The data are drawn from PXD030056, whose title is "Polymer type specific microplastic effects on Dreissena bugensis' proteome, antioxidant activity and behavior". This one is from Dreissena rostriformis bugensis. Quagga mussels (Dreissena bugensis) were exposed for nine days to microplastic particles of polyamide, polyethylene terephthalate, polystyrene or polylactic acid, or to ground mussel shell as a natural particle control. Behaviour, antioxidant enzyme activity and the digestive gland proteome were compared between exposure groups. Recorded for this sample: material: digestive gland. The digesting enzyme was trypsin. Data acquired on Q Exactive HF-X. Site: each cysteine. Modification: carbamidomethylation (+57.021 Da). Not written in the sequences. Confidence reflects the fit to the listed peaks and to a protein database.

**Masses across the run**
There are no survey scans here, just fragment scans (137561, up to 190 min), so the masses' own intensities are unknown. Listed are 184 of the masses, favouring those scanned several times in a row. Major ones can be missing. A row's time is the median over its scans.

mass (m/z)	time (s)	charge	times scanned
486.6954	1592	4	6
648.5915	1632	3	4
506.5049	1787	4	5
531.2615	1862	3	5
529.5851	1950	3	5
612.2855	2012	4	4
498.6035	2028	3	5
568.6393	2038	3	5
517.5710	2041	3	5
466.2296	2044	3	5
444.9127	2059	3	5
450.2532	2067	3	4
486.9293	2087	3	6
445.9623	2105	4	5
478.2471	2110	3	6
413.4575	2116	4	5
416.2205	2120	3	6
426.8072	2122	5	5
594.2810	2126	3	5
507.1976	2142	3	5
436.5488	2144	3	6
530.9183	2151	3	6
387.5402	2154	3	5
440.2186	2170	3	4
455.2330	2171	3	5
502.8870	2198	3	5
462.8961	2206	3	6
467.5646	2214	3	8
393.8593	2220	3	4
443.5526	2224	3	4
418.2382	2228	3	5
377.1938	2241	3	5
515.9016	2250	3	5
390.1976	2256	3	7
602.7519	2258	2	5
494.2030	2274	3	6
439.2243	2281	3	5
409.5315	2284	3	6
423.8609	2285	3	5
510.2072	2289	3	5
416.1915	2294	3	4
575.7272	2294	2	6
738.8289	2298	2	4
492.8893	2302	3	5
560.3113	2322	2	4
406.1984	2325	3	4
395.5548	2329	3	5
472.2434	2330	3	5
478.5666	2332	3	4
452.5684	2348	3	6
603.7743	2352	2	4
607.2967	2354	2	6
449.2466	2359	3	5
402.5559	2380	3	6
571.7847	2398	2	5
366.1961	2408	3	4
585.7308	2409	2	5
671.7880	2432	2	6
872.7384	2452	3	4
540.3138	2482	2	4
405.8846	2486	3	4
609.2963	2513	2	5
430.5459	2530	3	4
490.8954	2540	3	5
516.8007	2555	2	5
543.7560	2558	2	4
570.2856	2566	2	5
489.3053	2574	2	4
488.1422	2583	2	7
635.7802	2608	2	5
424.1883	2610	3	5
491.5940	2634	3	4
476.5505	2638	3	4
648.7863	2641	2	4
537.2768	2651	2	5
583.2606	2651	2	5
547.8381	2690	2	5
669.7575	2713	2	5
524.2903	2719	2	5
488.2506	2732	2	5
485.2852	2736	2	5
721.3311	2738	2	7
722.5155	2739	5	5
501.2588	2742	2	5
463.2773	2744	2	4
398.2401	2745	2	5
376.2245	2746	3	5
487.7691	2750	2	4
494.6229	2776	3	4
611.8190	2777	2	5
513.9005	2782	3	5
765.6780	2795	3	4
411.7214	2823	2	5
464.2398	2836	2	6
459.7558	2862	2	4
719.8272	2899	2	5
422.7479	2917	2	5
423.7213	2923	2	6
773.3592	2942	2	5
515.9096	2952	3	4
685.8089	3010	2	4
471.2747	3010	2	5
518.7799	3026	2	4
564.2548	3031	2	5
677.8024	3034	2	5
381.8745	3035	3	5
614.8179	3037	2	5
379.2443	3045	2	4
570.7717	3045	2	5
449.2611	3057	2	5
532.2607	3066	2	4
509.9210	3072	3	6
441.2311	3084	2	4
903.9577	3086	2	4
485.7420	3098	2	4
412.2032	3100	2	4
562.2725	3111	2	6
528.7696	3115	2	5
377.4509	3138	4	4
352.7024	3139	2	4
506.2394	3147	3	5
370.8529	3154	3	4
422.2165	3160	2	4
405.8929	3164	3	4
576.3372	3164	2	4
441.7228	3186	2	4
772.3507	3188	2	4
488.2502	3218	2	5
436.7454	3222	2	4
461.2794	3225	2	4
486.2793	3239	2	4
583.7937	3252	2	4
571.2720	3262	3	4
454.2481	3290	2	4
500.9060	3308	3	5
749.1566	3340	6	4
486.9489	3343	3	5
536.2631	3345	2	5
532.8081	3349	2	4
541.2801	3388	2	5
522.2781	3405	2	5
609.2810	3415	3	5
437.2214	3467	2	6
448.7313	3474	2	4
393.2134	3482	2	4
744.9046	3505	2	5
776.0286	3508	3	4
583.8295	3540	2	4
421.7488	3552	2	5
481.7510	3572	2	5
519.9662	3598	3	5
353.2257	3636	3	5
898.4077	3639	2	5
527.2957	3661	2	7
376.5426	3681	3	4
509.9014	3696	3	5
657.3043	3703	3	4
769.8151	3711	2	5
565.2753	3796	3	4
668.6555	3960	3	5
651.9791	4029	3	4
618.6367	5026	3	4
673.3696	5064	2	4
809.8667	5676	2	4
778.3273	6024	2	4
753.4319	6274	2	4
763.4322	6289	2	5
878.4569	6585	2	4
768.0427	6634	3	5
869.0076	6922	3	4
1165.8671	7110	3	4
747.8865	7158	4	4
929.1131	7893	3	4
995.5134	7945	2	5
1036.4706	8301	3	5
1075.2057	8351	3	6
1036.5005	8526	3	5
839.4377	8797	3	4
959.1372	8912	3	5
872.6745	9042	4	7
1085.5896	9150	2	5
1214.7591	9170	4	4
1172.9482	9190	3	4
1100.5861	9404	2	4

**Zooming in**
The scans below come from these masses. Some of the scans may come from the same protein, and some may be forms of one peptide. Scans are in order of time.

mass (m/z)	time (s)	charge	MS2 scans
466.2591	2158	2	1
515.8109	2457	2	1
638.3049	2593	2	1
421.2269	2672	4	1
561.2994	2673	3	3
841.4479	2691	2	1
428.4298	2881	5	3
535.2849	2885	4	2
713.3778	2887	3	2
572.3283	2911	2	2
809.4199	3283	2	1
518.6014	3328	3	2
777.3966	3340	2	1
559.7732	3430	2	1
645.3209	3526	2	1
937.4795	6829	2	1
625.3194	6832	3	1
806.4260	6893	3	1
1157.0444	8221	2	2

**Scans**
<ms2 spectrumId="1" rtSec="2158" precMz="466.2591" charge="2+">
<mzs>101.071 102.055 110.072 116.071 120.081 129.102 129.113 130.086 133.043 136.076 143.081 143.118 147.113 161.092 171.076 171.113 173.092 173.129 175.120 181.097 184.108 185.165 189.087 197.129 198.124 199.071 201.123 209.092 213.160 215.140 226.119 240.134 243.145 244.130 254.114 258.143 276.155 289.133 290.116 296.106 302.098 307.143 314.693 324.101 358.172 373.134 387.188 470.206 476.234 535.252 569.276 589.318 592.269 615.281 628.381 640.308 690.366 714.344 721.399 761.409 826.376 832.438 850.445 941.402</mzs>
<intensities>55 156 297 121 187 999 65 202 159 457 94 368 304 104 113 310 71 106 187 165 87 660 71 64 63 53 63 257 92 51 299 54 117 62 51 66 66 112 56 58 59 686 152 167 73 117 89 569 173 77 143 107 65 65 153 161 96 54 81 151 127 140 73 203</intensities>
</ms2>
Fragment annotation: y1+ at 147.113; y2+ at 276.155; y4+ at 476.234; y5+ at 589.318; y6+ at 690.366; y7+ at 761.409; y8+ at 832.438; b2+ at 171.113; y1-H2O+ at 129.102; y1-NH3+ at 130.086; y2-H2O+ at 258.143; y3-H2O+ at 387.188; a2+ at 143.118; imm(E) at 102.055
Match: VAATIAEEK
How sure: near certain
From: Xylose isomerase (DPMN_174955, A0A9D4E6C1, Dreissena polymorpha)
Apparently also in the isolation window: LVNKDGEAVYCK (3+), giving b2+ at 213.160; y2+ at 307.143; y3+ at 470.206; y4+ at 569.276; y5+ at 640.308; y7+ at 826.376; y8+ at 941.402

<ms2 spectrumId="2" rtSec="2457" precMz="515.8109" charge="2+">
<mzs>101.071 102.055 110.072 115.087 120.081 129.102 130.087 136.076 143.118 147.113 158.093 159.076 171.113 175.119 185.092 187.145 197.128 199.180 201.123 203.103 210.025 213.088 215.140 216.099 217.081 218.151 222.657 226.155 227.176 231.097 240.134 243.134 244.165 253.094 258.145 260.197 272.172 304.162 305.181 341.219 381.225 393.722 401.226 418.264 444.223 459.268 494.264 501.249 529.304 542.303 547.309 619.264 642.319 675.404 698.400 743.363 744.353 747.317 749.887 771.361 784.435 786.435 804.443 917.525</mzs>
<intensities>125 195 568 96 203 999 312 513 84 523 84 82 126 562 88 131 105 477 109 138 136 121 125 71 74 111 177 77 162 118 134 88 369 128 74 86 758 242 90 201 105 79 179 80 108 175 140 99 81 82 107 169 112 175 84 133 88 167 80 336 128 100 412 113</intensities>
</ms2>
Fragment annotation: y1+ at 147.113; y2+ at 218.151; y3+ at 305.181; y4+ at 418.264; y5+ at 547.309; y6+ at 675.404; y7+ at 804.443; y8+ at 917.525; y8++ at 459.268; b2+ at 227.176; y1-H2O+ at 129.102; y1-NH3+ at 130.087; y2-NH3+ at 201.123; y5-H2O+ at 529.304; y7-H2O+ at 786.435; y7-H2O++ at 393.722; a2+ at 199.180; imm(E) at 102.055
Match: LLEKEISAK
How sure: near certain
From: Uncharacterized protein (DPMN_088340, A0A9D4QX75, Dreissena polymorpha)

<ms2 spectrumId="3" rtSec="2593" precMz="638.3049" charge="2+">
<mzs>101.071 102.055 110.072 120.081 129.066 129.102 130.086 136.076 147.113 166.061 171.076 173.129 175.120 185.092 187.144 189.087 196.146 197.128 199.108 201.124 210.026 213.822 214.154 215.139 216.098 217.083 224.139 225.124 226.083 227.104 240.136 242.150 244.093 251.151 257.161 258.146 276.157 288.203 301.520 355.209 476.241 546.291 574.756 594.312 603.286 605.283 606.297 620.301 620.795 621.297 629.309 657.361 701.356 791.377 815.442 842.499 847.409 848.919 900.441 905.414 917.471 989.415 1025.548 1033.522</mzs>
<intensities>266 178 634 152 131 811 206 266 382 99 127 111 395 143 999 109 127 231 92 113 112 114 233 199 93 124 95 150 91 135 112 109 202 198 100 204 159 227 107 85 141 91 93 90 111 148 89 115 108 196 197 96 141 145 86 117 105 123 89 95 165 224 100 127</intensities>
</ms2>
Fragment annotation: y1+ at 147.113; y2+ at 276.157; y4+ at 476.241; y5+ at 605.283; y7+ at 791.377; y8+ at 905.414; b2+ at 242.150; y1-H2O+ at 129.102; y1-NH3+ at 130.086; y2-H2O+ at 258.146; b2-H2O+ at 224.139; b2-NH3+ at 225.124; a1+ at 101.071; a2+ at 214.154; prec-H2O++ at 629.309; imm(E) at 102.055
Match: QLENSVEAEEK
How sure: near certain
From: Uncharacterized protein (DPMN_088340, A0A9D4QX75, Dreissena polymorpha)

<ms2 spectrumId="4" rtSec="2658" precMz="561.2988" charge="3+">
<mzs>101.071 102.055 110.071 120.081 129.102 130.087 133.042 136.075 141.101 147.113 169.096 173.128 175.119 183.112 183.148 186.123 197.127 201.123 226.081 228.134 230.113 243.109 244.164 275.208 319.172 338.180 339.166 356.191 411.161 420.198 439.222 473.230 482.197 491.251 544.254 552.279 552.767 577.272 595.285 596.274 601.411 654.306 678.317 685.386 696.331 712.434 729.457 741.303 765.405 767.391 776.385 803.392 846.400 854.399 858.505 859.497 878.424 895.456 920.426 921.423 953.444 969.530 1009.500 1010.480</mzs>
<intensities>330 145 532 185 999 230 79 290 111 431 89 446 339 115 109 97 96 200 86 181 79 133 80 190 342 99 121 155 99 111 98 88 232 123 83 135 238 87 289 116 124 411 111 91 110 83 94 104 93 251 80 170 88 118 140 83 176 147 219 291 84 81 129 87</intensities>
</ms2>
Fragment annotation: y1+ at 147.113; y2+ at 275.208; y5+ at 601.411; y6+ at 729.457; y7+ at 858.505; b4+ at 411.161; b5+ at 482.197; b6+ at 595.285; b7+ at 696.331; b9+ at 953.444; y1-H2O+ at 129.102; y1-NH3+ at 130.087; y6-NH3+ at 712.434; y8-NH3+ at 969.530; b6-H2O+ at 577.272; b7-H2O+ at 678.317; int. QNL at 356.191; imm(Q) at 101.071; imm(E) at 102.055; imm(H) at 110.071
Match: TGHDALTQEQNLVKK
How sure: near certain
From: Uncharacterized protein (DPMN_088340, A0A9D4QX75, Dreissena polymorpha)

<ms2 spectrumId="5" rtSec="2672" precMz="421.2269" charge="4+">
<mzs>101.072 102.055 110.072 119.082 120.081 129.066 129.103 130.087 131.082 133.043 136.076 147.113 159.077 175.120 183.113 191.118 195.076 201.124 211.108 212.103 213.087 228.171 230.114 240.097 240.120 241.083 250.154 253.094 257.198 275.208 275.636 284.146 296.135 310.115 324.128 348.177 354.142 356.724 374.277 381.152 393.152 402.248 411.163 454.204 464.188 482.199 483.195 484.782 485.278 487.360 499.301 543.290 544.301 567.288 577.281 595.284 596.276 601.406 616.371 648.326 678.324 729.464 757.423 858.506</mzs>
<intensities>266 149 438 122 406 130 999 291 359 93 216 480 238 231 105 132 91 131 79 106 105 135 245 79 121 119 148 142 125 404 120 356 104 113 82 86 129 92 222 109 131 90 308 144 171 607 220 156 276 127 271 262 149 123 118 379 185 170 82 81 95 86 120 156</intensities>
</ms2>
Same neutral mass as scan 4, in a different charge state and at about the same time. The peaks in common include scan 4's b4+, b5+, b6+, y1+, y2+, y5+, y6+ and y7+.
Fragment annotation: y1+ at 147.113; y2+ at 275.208; y3+ at 374.277; y4+ at 487.360; y5+ at 601.406; y6+ at 729.464; y7+ at 858.506; b2+ at 159.077; b3+ at 296.135; b4+ at 411.163; b5+ at 482.199; b6+ at 595.284; y1-H2O+ at 129.103; y1-NH3+ at 130.087; y2-H2O+ at 257.198; y6-NH3++ at 356.724; y8-H2O++ at 484.782; y8-NH3++ at 485.278; b4-H2O+ at 393.152; b5-H2O+ at 464.188; b7-H2O+ at 678.324; a2+ at 131.082; a5+ at 454.204; a6+ at 567.288; int. TQ-H2O at 212.103; int. VK at 228.171; int. TQ at 230.114; int. HD at 253.094; int. GHD at 310.115; int. GHDA at 381.152; imm(Q) at 101.072; imm(E) at 102.055; imm(H) at 110.072
Match: TGHDALTQEQNLVKK
How sure: near certain
From: Uncharacterized protein (DPMN_088340, A0A9D4QX75, Dreissena polymorpha)

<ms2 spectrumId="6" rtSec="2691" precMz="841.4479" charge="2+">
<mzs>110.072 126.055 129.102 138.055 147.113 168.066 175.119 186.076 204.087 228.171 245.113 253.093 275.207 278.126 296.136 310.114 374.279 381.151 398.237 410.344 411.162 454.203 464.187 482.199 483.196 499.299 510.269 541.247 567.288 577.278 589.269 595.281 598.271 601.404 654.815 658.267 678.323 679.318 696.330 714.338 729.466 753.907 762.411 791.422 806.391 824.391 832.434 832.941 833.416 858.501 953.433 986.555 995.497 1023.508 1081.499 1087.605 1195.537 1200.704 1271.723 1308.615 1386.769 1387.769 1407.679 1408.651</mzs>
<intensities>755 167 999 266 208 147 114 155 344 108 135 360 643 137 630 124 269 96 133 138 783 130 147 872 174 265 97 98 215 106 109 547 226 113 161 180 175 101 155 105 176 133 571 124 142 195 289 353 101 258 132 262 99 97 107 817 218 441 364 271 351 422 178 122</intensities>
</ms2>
Same neutral mass as scan 5, in a different charge state and at about the same time. Shared peaks include scan 5's b5+, b6+, y1+, y2+, y3+, y5+, y6+ and y7+.
Fragment annotation: y1+ at 147.113; y2+ at 275.207; y3+ at 374.279; y5+ at 601.404; y6+ at 729.466; y7+ at 858.501; y8+ at 986.555; y9+ at 1087.605; y10+ at 1200.704; y11+ at 1271.723; y12+ at 1386.769; y13++ at 762.411; b3+ at 296.136; b4+ at 411.162; b5+ at 482.199; b6+ at 595.281; b7+ at 696.330; b8+ at 824.391; b9+ at 953.433; b10+ at 1081.499; b10++ at 541.247; b11+ at 1195.537; b11++ at 598.271; b12+ at 1308.615; b12++ at 654.815; b13+ at 1407.679; y1-H2O+ at 129.102; y13-NH3++ at 753.907; b3-H2O+ at 278.126; b5-H2O+ at 464.187; b6-H2O+ at 577.278; b7-H2O+ at 678.323; b8-H2O+ at 806.391; b11-H2O++ at 589.269; a5+ at 454.203; a6+ at 567.288; prec-H2O++ at 832.434; prec-NH3++ at 832.941; int. VK at 228.171; int. HD at 253.093; int. GHD at 310.114; int. GHDA at 381.151; imm(H) at 110.072; y12+ iso1 at 1387.769
Match: TGHDALTQEQNLVKK
How sure: near certain
From: Uncharacterized protein (DPMN_088340, A0A9D4QX75, Dreissena polymorpha)

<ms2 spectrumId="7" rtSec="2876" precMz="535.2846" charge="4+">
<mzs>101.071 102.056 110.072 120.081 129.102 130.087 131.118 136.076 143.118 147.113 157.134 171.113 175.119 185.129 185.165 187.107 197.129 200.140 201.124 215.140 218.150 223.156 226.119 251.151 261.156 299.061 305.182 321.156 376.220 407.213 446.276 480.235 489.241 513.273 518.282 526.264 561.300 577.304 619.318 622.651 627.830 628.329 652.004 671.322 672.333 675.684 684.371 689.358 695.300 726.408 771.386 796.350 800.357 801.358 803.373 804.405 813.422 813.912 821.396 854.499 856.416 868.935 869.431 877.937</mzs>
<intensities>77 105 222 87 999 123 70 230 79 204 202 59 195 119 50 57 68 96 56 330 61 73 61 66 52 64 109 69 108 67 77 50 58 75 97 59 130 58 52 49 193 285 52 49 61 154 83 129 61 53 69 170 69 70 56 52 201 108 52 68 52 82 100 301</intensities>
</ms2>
Fragment annotation: y1+ at 147.113; y2+ at 218.150; y3+ at 305.182; y4+ at 376.220; y5+ at 513.273; y10++ at 577.304; y11++ at 627.830; y12++ at 684.371; y15++ at 877.937; y16+++ at 628.329; y17+++ at 652.004; y18+++ at 675.684; b2+ at 185.129; b7+ at 771.386; b14++ at 813.422; y1-H2O+ at 129.102; y1-NH3+ at 130.087; y2-H2O+ at 200.140; y2-NH3+ at 201.124; y11-NH3++ at 619.318; y15-H2O++ at 868.935; y15-NH3++ at 869.431; b14-H2O++ at 804.405; a2+ at 157.134; imm(Q) at 101.071; imm(E) at 102.056; imm(H) at 110.072
Match: LAAKEEELTQLK(fo)NEHASAK
How sure: toss-up
Runners-up: LAAKEEELT(fo)QLKNEHASAK (long shot)
Too few site-determining ions to place the modification firmly.
From: Uncharacterized protein (DPMN_088340, A0A9D4QX75, Dreissena polymorpha), if the peptide is right

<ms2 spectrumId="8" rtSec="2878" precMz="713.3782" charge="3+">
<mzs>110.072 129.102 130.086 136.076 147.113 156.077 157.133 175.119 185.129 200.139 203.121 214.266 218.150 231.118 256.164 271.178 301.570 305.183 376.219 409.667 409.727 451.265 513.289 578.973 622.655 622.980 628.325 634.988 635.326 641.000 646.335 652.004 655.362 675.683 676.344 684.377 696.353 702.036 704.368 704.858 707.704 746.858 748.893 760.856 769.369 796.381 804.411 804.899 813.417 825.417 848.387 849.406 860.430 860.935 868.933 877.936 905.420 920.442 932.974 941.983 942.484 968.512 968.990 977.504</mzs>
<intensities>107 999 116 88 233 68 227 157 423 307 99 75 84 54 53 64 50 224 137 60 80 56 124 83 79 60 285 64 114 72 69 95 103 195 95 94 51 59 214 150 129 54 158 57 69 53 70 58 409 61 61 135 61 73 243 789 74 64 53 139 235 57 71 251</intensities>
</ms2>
Fragment annotation: y1+ at 147.113; y2+ at 218.150; y3+ at 305.183; y4+ at 376.219; y12++ at 684.377; y15++ at 877.936; y16++ at 941.983; y16+++ at 628.325; y17++ at 977.504; y17+++ at 652.004; y18+++ at 675.683; b2+ at 185.129; b3+ at 256.164; b13++ at 748.893; b14++ at 813.417; y1-H2O+ at 129.102; y1-NH3+ at 130.086; y2-H2O+ at 200.139; y15-H2O++ at 868.933; y16-H2O++ at 932.974; y17-NH3++ at 968.990; b14-H2O++ at 804.411; b14-NH3++ at 804.899; a2+ at 157.133; prec-NH3+++ at 707.704; int. AAK at 271.178; imm(H) at 110.072; y16++ iso1 at 942.484
Match: LAAKEEELT(fo)QLKNEHASAK
How sure: toss-up
Runners-up: LAAKEEELTQLK(fo)NEHASAK (long shot)
Too few site-determining ions to place the modification firmly.
From: Uncharacterized protein (DPMN_088340, A0A9D4QX75, Dreissena polymorpha), if the peptide is right

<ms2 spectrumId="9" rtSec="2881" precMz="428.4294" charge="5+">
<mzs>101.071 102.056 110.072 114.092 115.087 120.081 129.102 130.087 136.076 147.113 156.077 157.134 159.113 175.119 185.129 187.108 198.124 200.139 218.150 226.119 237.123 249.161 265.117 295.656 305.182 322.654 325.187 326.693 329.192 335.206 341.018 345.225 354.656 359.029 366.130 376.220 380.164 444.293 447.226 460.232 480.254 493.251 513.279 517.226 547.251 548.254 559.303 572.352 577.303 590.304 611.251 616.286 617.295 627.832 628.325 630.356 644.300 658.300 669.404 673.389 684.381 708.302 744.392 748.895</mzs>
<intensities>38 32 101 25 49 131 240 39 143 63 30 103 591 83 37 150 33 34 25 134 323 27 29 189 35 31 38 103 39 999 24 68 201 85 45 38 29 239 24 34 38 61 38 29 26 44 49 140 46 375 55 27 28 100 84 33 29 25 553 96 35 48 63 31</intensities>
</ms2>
Fragment annotation: y1+ at 147.113; y2+ at 218.150; y3+ at 305.182; y4+ at 376.220; y5+ at 513.279; y10++ at 577.303; y11++ at 627.832; y16+++ at 628.325; b2+ at 185.129; y1-H2O+ at 129.102; y1-NH3+ at 130.087; y2-H2O+ at 200.139; a2+ at 157.134; imm(Q) at 101.071; imm(E) at 102.056; imm(H) at 110.072
Match: LAAKEEELTQLK(fo)NEHASAK
How sure: long shot
Runners-up: LAAKEEELT(fo)QLKNEHASAK (long shot)
Too few site-determining ions to place the modification firmly.
From: Uncharacterized protein (DPMN_088340, A0A9D4QX75, Dreissena polymorpha), if the peptide is right

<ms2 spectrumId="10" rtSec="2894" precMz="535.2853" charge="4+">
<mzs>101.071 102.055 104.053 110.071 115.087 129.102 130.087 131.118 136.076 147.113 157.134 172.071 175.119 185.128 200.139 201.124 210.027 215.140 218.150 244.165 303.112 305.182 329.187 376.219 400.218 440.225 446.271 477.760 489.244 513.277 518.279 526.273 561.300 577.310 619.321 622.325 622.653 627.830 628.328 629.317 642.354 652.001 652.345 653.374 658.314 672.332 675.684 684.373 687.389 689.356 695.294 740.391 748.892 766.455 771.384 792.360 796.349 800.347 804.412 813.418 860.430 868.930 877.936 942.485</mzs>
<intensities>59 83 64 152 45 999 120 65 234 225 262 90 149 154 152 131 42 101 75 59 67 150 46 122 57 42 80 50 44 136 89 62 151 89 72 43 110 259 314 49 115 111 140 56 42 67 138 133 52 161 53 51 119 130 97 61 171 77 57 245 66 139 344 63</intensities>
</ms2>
Fragment annotation: y1+ at 147.113; y2+ at 218.150; y3+ at 305.182; y4+ at 376.219; y5+ at 513.277; y12++ at 684.373; y15++ at 877.936; y16+++ at 628.328; y17+++ at 652.001; y18+++ at 675.684; b2+ at 185.128; b6+ at 642.354; b7+ at 771.384; b11++ at 627.830; b13++ at 748.892; b14++ at 813.418; y1-H2O+ at 129.102; y1-NH3+ at 130.087; y2-H2O+ at 200.139; y2-NH3+ at 201.124; y15-H2O++ at 868.930; b11-NH3++ at 619.321; b13-NH3++ at 740.391; b14-H2O++ at 804.412; a2+ at 157.134; int. AAKE at 400.218; imm(Q) at 101.071; imm(E) at 102.055; imm(H) at 110.071
Match: LAAKEEELT(fo)QLKNEHASAK
How sure: toss-up
Runners-up: LAAKEEELTQLK(fo)NEHASAK (long shot)
Too few site-determining ions to place the modification firmly.
From: Uncharacterized protein (DPMN_088340, A0A9D4QX75, Dreissena polymorpha)

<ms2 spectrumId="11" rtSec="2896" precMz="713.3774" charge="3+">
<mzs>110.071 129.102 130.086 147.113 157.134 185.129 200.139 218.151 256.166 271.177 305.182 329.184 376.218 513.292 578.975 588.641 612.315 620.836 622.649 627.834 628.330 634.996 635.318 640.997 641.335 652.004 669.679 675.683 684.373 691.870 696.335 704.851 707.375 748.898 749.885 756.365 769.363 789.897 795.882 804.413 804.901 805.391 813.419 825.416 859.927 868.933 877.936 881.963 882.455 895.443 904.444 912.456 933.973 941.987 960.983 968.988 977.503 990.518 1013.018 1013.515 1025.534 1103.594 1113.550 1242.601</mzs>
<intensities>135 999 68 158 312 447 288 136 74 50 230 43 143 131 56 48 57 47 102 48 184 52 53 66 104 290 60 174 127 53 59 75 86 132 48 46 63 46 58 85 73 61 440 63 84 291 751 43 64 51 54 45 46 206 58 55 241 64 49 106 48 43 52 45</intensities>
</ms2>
Fragment annotation: y1+ at 147.113; y2+ at 218.151; y3+ at 305.182; y4+ at 376.218; y7+ at 756.365; y8+ at 912.456; y9+ at 1025.534; y11++ at 627.834; y12++ at 684.373; y15++ at 877.936; y16++ at 941.987; y17++ at 977.503; y17+++ at 652.004; y18++ at 1013.018; y18+++ at 675.683; b2+ at 185.129; b3+ at 256.166; b12++ at 691.870; b13++ at 748.898; b14++ at 813.419; b15++ at 881.963; b17++ at 960.983; y1-H2O+ at 129.102; y1-NH3+ at 130.086; y2-H2O+ at 200.139; y8-NH3+ at 895.443; y15-H2O++ at 868.933; y17-NH3++ at 968.988; b14-H2O++ at 804.413; b14-NH3++ at 804.901; a2+ at 157.134; prec-H2O+++ at 707.375; int. AAK at 271.177; int. AKE at 329.184; imm(H) at 110.071; y18++ iso1 at 1013.515
Match: LAAKEEELTQLK(fo)NEHASAK
How sure: very likely
From: Uncharacterized protein (DPMN_088340, A0A9D4QX75, Dreissena polymorpha)

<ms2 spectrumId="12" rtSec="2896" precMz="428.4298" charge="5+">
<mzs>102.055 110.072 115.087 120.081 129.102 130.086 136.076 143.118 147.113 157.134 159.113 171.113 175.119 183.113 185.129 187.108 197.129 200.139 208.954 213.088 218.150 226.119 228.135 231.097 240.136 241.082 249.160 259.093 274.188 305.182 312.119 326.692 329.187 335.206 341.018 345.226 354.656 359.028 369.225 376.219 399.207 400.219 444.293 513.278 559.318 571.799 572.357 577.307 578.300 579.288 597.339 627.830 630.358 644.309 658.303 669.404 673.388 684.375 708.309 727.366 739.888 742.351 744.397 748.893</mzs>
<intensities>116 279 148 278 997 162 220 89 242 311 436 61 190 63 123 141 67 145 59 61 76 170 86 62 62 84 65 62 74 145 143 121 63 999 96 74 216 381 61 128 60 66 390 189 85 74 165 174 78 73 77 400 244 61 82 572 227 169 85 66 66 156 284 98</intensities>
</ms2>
Fragment annotation: y1+ at 147.113; y2+ at 218.150; y3+ at 305.182; y4+ at 376.219; y5+ at 513.278; y10++ at 577.307; y11++ at 627.830; y12++ at 684.375; b2+ at 185.129; b13++ at 748.893; y1-H2O+ at 129.102; y1-NH3+ at 130.086; y2-H2O+ at 200.139; b13-H2O++ at 739.888; a2+ at 157.134; int. AAKE at 400.219; imm(E) at 102.055; imm(H) at 110.072
Match: LAAKEEELTQLK(fo)NEHASAK
How sure: toss-up
Runners-up: LAAKEEELT(fo)QLKNEHASAK (long shot)
Too few site-determining ions to place the modification firmly.
From: Uncharacterized protein (DPMN_088340, A0A9D4QX75, Dreissena polymorpha), if the peptide is right

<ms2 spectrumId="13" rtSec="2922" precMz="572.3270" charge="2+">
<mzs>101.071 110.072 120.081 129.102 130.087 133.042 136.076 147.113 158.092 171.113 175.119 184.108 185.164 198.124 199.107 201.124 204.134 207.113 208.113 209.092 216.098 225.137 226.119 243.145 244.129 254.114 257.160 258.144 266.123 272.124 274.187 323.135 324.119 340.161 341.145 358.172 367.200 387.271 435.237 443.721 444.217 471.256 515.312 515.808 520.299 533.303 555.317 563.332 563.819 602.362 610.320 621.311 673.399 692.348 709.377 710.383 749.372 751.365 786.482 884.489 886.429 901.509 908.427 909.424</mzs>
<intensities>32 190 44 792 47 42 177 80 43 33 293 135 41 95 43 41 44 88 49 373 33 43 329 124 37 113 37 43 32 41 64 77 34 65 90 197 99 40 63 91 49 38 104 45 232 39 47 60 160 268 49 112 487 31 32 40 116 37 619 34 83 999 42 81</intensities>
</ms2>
Fragment annotation: y1+ at 175.119; y2+ at 274.187; y3+ at 387.271; y5+ at 602.362; y6+ at 673.399; y7+ at 786.482; y8+ at 901.509; b2+ at 243.145; b3+ at 358.172; b4+ at 471.256; y1-NH3+ at 158.092; y2-NH3+ at 257.160; y8-NH3+ at 884.489; b2-H2O+ at 225.137; b2-NH3+ at 226.119; b3-H2O+ at 340.161; b3-NH3+ at 341.145; prec-NH3++ at 563.819; int. SQ at 216.098; int. KD at 244.129; imm(Q) at 101.071
Match: NKDLASQIVR
How sure: near certain
From: Uncharacterized protein (DPMN_088340, A0A9D4QX75, Dreissena polymorpha)

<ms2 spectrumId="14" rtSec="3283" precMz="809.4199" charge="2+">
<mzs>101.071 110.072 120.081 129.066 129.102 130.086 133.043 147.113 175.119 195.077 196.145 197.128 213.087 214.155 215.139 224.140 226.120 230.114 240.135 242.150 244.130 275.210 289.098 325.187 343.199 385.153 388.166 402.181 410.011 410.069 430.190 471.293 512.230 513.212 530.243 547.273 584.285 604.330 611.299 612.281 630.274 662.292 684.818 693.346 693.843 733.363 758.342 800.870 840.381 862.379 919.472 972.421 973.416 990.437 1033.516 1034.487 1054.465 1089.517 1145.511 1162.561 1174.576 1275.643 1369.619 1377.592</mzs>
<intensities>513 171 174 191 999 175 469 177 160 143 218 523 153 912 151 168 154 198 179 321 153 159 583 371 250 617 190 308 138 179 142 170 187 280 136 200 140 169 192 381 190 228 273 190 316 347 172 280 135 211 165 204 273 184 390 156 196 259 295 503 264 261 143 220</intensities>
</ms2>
Fragment annotation: y1+ at 147.113; y2+ at 275.210; y5+ at 604.330; y8+ at 919.472; y9+ at 1033.516; y10+ at 1162.561; y11+ at 1275.643; b2+ at 215.139; b3+ at 343.199; y1-H2O+ at 129.102; y1-NH3+ at 130.086; y12-H2O++ at 693.346; y12-NH3++ at 693.843; b2-H2O+ at 197.128; b3-H2O+ at 325.187; int. ENSV at 430.190; imm(Q) at 101.071
Match: LTQLENSVEAEEKK
How sure: near certain
From: Uncharacterized protein (DPMN_088340, A0A9D4QX75, Dreissena polymorpha)

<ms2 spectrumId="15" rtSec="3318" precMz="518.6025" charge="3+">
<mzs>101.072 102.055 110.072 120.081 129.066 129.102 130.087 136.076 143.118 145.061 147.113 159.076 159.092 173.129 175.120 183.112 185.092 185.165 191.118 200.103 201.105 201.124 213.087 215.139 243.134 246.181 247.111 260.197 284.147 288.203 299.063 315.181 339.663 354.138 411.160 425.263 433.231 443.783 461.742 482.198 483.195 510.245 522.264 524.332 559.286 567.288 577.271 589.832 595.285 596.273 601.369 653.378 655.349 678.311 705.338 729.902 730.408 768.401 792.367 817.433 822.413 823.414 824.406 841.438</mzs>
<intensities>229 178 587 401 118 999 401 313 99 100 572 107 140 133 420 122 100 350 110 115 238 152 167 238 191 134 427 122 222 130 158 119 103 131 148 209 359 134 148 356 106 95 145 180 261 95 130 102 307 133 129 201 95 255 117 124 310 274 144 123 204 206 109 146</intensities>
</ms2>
Compared with scan 4, the neutral mass is about 128.09 Da lighter. Recurring here: scan 4's b4+, b5+, b6+ and y1+. Moved by the same mass: that scan's y6+ to 601.369 (y5+ here), y7+ to 730.408 (y6+ here).
Fragment annotation: y1+ at 147.113; y2+ at 246.181; y5+ at 601.369; y6+ at 730.408; b2+ at 159.076; b4+ at 411.160; b5+ at 482.198; b6+ at 595.285; y1-H2O+ at 129.102; y1-NH3+ at 130.087; y7-NH3+ at 841.438; b6-H2O+ at 577.271; b7-H2O+ at 678.311; b7-H2O++ at 339.663; a6+ at 567.288; imm(Q) at 101.072; imm(E) at 102.055; imm(H) at 110.072
Match: TGHDALTQEQNLVK
How sure: near certain
From: Uncharacterized protein (DPMN_088340, A0A9D4QX75, Dreissena polymorpha)

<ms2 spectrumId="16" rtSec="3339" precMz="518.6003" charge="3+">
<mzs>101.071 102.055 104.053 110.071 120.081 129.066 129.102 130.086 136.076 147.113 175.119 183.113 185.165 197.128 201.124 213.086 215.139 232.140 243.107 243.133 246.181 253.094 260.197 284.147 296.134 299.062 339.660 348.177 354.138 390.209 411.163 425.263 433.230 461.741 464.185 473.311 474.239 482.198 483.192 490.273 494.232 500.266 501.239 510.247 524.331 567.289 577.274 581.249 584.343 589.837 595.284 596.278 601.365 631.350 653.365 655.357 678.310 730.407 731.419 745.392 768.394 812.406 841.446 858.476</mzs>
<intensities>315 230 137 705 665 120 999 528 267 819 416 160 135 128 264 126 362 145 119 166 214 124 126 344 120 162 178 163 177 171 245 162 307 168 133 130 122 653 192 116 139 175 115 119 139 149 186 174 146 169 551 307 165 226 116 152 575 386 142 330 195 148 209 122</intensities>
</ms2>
Same precursor as scan 15 and at about the same time. Shared peaks include scan 15's b4+, b5+, b6+, y1+, y2+, y5+ and y6+.
Fragment annotation: y1+ at 147.113; y2+ at 246.181; y4+ at 473.311; y5+ at 601.365; y6+ at 730.407; y7+ at 858.476; b3+ at 296.134; b4+ at 411.163; b5+ at 482.198; b6+ at 595.284; y1-H2O+ at 129.102; y1-NH3+ at 130.086; y5-NH3+ at 584.343; y7-NH3+ at 841.446; b5-H2O+ at 464.185; b6-H2O+ at 577.274; b7-H2O+ at 678.310; b7-H2O++ at 339.660; a6+ at 567.289; imm(Q) at 101.071; imm(E) at 102.055; imm(H) at 110.071
Match: TGHDALTQEQNLVK
How sure: near certain
From: Uncharacterized protein (DPMN_088340, A0A9D4QX75, Dreissena polymorpha)

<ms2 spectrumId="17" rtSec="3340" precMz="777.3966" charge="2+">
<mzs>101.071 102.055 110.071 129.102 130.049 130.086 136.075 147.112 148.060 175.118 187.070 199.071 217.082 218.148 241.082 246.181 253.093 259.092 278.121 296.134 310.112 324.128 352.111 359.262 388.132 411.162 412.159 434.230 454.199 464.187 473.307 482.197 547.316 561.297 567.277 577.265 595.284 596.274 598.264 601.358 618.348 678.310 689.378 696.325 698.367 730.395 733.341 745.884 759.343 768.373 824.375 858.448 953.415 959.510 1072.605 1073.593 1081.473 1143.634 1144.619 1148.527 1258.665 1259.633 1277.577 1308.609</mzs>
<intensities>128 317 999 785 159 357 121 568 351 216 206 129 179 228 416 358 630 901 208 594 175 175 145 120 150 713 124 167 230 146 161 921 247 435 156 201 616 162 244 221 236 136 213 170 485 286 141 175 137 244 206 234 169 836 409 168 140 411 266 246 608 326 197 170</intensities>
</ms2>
The same neutral mass as scan 16, at another charge and at about the same time. The peaks in common include scan 16's b4+, b5+, b6+, y1+, y2+, y4+, y5+ and y6+.
Fragment annotation: y1+ at 147.112; y2+ at 246.181; y3+ at 359.262; y4+ at 473.307; y5+ at 601.358; y6+ at 730.395; y8+ at 959.510; y9+ at 1072.605; y10+ at 1143.634; y11+ at 1258.665; y12++ at 698.367; b3+ at 296.134; b4+ at 411.162; b5+ at 482.197; b6+ at 595.284; b7+ at 696.325; b8+ at 824.375; b9+ at 953.415; b10+ at 1081.473; b11++ at 598.264; b12+ at 1308.609; y1-H2O+ at 129.102; y1-NH3+ at 130.086; b3-H2O+ at 278.121; b5-H2O+ at 464.187; b6-H2O+ at 577.265; b7-H2O+ at 678.310; a5+ at 454.199; int. DA at 187.070; int. HD at 253.093; int. GHD at 310.112; int. HDA at 324.128; imm(Q) at 101.071; imm(E) at 102.055; imm(H) at 110.071
Match: TGHDALTQEQNLVK
How sure: near certain
From: Uncharacterized protein (DPMN_088340, A0A9D4QX75, Dreissena polymorpha)

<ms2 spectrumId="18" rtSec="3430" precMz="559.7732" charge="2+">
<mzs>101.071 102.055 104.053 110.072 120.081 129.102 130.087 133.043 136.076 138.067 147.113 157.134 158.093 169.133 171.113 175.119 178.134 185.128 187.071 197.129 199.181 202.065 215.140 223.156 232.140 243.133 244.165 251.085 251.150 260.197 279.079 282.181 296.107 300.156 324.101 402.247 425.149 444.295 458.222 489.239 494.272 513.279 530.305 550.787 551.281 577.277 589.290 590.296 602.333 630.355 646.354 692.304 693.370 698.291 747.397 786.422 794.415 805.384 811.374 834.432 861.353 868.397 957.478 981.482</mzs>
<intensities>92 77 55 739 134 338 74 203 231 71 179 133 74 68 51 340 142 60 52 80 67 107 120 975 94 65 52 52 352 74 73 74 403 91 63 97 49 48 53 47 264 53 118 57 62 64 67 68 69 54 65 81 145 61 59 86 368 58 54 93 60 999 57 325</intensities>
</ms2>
Fragment annotation: y1+ at 175.119; y4+ at 494.272; y7+ at 811.374; y8+ at 868.397; y9+ at 981.482; b2+ at 251.150; y1-NH3+ at 158.093; a2+ at 223.156; int. IG at 171.113; imm(M) at 104.053; imm(H) at 110.072; imm(F) at 120.081
Match: HIGAMDTFAR
How sure: near certain
From: Xylose isomerase (DPMN_174955, A0A9D4E6C1, Dreissena polymorpha)

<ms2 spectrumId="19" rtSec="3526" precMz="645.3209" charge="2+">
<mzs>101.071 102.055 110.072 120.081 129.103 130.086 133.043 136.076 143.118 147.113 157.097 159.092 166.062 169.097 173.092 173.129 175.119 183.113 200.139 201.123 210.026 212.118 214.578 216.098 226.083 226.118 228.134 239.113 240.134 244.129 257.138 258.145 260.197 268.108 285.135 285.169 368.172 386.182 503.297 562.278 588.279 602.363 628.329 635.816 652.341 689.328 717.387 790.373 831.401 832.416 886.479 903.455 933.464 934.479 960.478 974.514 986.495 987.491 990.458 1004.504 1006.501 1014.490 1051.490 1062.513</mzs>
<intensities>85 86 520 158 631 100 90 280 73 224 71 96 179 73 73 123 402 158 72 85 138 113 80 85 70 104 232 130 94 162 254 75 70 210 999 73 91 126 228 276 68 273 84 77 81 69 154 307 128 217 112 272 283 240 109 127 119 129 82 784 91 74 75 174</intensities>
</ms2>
Fragment annotation: y1+ at 175.119; y4+ at 503.297; y5+ at 602.363; y6+ at 717.387; y7+ at 832.416; y8+ at 933.464; y9+ at 1062.513; b2+ at 228.134; y2-H2O+ at 285.169; a2+ at 200.139; imm(Q) at 101.071; imm(E) at 102.055
Match: LNETDDVSLQR
How sure: near certain
From: Ataxin-3 homolog (DPMN_095771, A0A9D4L8K9, Dreissena polymorpha)
Apparently also in the isolation window: FHTITTSYYR (2+), giving b2+ at 285.135; b3+ at 386.182; y4+ at 588.279; y5+ at 689.328; y6+ at 790.373; y7+ at 903.455; y8+ at 1004.504

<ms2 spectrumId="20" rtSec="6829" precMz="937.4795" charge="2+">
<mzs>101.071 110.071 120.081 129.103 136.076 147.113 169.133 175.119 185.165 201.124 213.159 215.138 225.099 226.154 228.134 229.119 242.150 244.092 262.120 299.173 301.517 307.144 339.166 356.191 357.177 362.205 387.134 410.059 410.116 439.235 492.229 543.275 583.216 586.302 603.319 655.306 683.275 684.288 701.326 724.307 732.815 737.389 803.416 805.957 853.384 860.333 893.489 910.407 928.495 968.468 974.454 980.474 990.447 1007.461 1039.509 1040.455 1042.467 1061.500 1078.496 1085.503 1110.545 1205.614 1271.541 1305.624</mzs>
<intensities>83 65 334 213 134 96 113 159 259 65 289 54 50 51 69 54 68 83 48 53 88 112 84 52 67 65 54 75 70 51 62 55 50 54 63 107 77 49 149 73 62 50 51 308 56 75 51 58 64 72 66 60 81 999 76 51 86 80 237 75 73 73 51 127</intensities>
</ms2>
Fragment annotation: y1+ at 147.113; y2+ at 307.144; y5+ at 683.275; y7+ at 853.384; y8+ at 910.407; y9+ at 1007.461; y10+ at 1078.496; y13+ at 1305.624; b2+ at 213.159; y1-H2O+ at 129.103; a2+ at 185.165; int. LD-CO at 201.124; int. LN at 228.134; int. LD at 229.119; int. GLA at 242.150; int. DQ at 244.092; int. NF at 262.120; int. GGLA at 299.173; int. QGGL at 356.191; int. LDQ at 357.177; imm(Q) at 101.071; imm(F) at 120.081
Match: VILDQGGLAPGGLNFDCK
How sure: near certain
From: Xylose isomerase (DPMN_174955, A0A9D4E6C1, Dreissena polymorpha)

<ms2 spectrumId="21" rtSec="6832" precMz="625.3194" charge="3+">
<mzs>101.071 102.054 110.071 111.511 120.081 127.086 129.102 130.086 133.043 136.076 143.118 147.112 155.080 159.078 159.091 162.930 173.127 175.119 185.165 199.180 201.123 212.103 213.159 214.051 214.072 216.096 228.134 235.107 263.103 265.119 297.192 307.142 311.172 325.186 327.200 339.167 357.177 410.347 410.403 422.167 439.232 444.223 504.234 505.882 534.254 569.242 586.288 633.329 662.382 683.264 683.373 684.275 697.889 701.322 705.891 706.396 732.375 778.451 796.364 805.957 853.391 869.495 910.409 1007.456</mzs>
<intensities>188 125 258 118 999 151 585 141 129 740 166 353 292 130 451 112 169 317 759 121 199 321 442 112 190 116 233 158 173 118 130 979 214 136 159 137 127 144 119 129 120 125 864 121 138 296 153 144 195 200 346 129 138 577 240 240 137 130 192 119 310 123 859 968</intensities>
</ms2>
Same neutral mass as scan 20, in a different charge state and at about the same time. The peaks in common include that scan's b2+, y1+, y2+, y7+, y8+ and y9+.
Fragment annotation: y1+ at 147.112; y2+ at 307.142; y3+ at 422.167; y4+ at 569.242; y6+ at 796.364; y7+ at 853.391; y8+ at 910.409; y9+ at 1007.456; y9++ at 504.234; b2+ at 213.159; b7+ at 683.373; y1-H2O+ at 129.102; y1-NH3+ at 130.086; b8-H2O+ at 778.451; a2+ at 185.165; int. PG-CO at 127.086; int. PG at 155.080; int. PGG at 212.103; int. LN at 228.134; int. FD-CO at 235.107; int. FD at 263.103; int. PGGL at 325.186; int. LDQ at 357.177; int. PGGLN at 439.232; imm(Q) at 101.071; imm(F) at 120.081; imm(C(cam)) at 133.043
Match: VILDQGGLAPGGLNFDCK
How sure: near certain
From: Xylose isomerase (DPMN_174955, A0A9D4E6C1, Dreissena polymorpha)

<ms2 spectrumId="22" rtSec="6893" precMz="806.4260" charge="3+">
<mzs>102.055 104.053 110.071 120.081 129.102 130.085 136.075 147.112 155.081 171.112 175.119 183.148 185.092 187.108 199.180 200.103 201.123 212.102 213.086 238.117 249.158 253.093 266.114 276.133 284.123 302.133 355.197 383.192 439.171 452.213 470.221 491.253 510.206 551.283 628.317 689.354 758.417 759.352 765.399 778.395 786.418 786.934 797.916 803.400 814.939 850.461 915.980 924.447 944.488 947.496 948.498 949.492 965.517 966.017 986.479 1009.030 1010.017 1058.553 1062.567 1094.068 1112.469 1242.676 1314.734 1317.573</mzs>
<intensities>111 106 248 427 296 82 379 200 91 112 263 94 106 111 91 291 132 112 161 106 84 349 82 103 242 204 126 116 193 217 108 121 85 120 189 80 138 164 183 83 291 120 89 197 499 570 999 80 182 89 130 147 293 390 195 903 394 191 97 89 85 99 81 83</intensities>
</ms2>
Fragment annotation: y1+ at 175.119; y8+ at 944.488; y14++ at 786.418; y15++ at 814.939; y16++ at 850.461; y17++ at 915.980; y18++ at 965.517; y19++ at 1009.030; y20++ at 1058.553; y21++ at 1094.068; b3+ at 302.133; b2-H2O+ at 213.086; b3-H2O+ at 284.123; b4-H2O+ at 383.192; b5-H2O+ at 470.221; a1+ at 102.055; int. GP at 155.081; int. AV at 171.112; int. VS at 187.108; int. TV at 201.123; int. GGP at 212.102; imm(M) at 104.053; imm(F) at 120.081; y18++ iso1 at 966.017
Match: ETAVSVMAGGPGFLRPETELTVR
How sure: very likely
From: Aminotransferase class I/classII large domain-containing protein (DPMN_128080, A0A9D4H379, Dreissena polymorpha)

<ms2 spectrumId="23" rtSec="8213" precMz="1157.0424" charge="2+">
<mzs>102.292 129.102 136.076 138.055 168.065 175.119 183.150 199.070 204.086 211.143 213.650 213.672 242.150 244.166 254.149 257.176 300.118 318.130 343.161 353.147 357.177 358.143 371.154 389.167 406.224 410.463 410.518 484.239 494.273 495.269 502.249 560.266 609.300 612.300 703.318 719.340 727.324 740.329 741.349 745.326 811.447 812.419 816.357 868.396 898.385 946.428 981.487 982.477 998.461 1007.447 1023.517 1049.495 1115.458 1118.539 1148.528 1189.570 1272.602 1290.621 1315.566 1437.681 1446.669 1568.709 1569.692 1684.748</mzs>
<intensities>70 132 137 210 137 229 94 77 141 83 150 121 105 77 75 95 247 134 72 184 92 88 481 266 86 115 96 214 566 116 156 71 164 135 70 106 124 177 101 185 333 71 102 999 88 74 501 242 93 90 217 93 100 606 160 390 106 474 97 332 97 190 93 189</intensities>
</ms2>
Compared with scan 18, the neutral mass is about 1194.54 Da heavier. Recurring here: scan 18's y1+, y4+, y8+ and y9+.
Fragment annotation: y1+ at 175.119; y4+ at 494.273; y5+ at 609.300; y6+ at 740.329; y8+ at 868.396; y9+ at 981.487; y10+ at 1118.539; y11+ at 1189.570; y12+ at 1290.621; y13+ at 1437.681; y13++ at 719.340; y14+ at 1568.709; y18++ at 998.461; b3+ at 318.130; b4+ at 389.167; b5+ at 502.249; b7+ at 745.326; y12-H2O+ at 1272.602; b2-H2O+ at 199.070; b3-H2O+ at 300.118; b4-H2O+ at 371.154; b5-H2O+ at 484.239; b6-H2O+ at 612.300; b7-H2O+ at 727.324; b12-NH3+ at 1315.566; prec-NH3++ at 1148.528; int. LQ at 242.150; int. LQD at 357.177
Match: ESTALQDMFTAHIGAMDTFAR
How sure: very likely
From: Xylose isomerase (DPMN_174955, A0A9D4E6C1, Dreissena polymorpha)

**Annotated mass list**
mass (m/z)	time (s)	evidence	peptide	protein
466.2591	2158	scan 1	VAATIAEEK	Xylose isomerase (A0A9D4E6C1)
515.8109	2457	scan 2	LLEKEISAK	Uncharacterized protein (A0A9D4QX75)
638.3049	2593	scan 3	QLENSVEAEEK	Uncharacterized protein (A0A9D4QX75)
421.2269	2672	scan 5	TGHDALTQEQNLVKK	Uncharacterized protein (A0A9D4QX75)
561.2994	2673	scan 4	TGHDALTQEQNLVKK	Uncharacterized protein (A0A9D4QX75)
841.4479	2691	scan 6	TGHDALTQEQNLVKK	Uncharacterized protein (A0A9D4QX75)
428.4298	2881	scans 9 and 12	LAAKEEELTQLK(fo)NEHASAK (only a guess)	Uncharacterized protein (A0A9D4QX75), if the peptide is right
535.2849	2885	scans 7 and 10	LAAKEEELTQLK(fo)NEHASAK (uncertain)	Uncharacterized protein (A0A9D4QX75), if the peptide is right
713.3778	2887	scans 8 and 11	LAAKEEELTQLK(fo)NEHASAK	Uncharacterized protein (A0A9D4QX75)
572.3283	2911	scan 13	NKDLASQIVR	Uncharacterized protein (A0A9D4QX75)
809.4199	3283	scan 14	LTQLENSVEAEEKK	Uncharacterized protein (A0A9D4QX75)
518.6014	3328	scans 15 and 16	TGHDALTQEQNLVK	Uncharacterized protein (A0A9D4QX75)
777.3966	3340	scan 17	TGHDALTQEQNLVK	Uncharacterized protein (A0A9D4QX75)
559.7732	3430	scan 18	HIGAMDTFAR	Xylose isomerase (A0A9D4E6C1)
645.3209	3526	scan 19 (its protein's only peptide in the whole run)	LNETDDVSLQR	Ataxin-3 homolog (A0A9D4L8K9) (rests on one peptide)
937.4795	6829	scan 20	VILDQGGLAPGGLNFDCK	Xylose isomerase (A0A9D4E6C1)
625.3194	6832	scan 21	VILDQGGLAPGGLNFDCK	Xylose isomerase (A0A9D4E6C1)
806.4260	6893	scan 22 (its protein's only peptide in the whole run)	ETAVSVMAGGPGFLRPETELTVR	Aminotransferase class I/classII large domain-containing protein (A0A9D4H379) (rests on one peptide)
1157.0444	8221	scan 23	ESTALQDMFTAHIGAMDTFAR	Xylose isomerase (A0A9D4E6C1)

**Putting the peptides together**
- Scans 1, 18, 20, 21 and 23: 4 peptides of Xylose isomerase (DPMN_174955, A0A9D4E6C1, Dreissena polymorpha). These scans cover residues 90-107, 111-131 and 135-143 of its 202 residues.
- Scans 2, 3, 4, 5, 6, 10, 11, 13, 14, 15, 16 and 17: 7 peptides of Uncharacterized protein (DPMN_088340, A0A9D4QX75, Dreissena polymorpha). These scans cover residues 759-772, 777-795, 874-883, 890-904 and 940-948 of its 955 residues. Scans 7, 8, 9 and 12 may belong here too.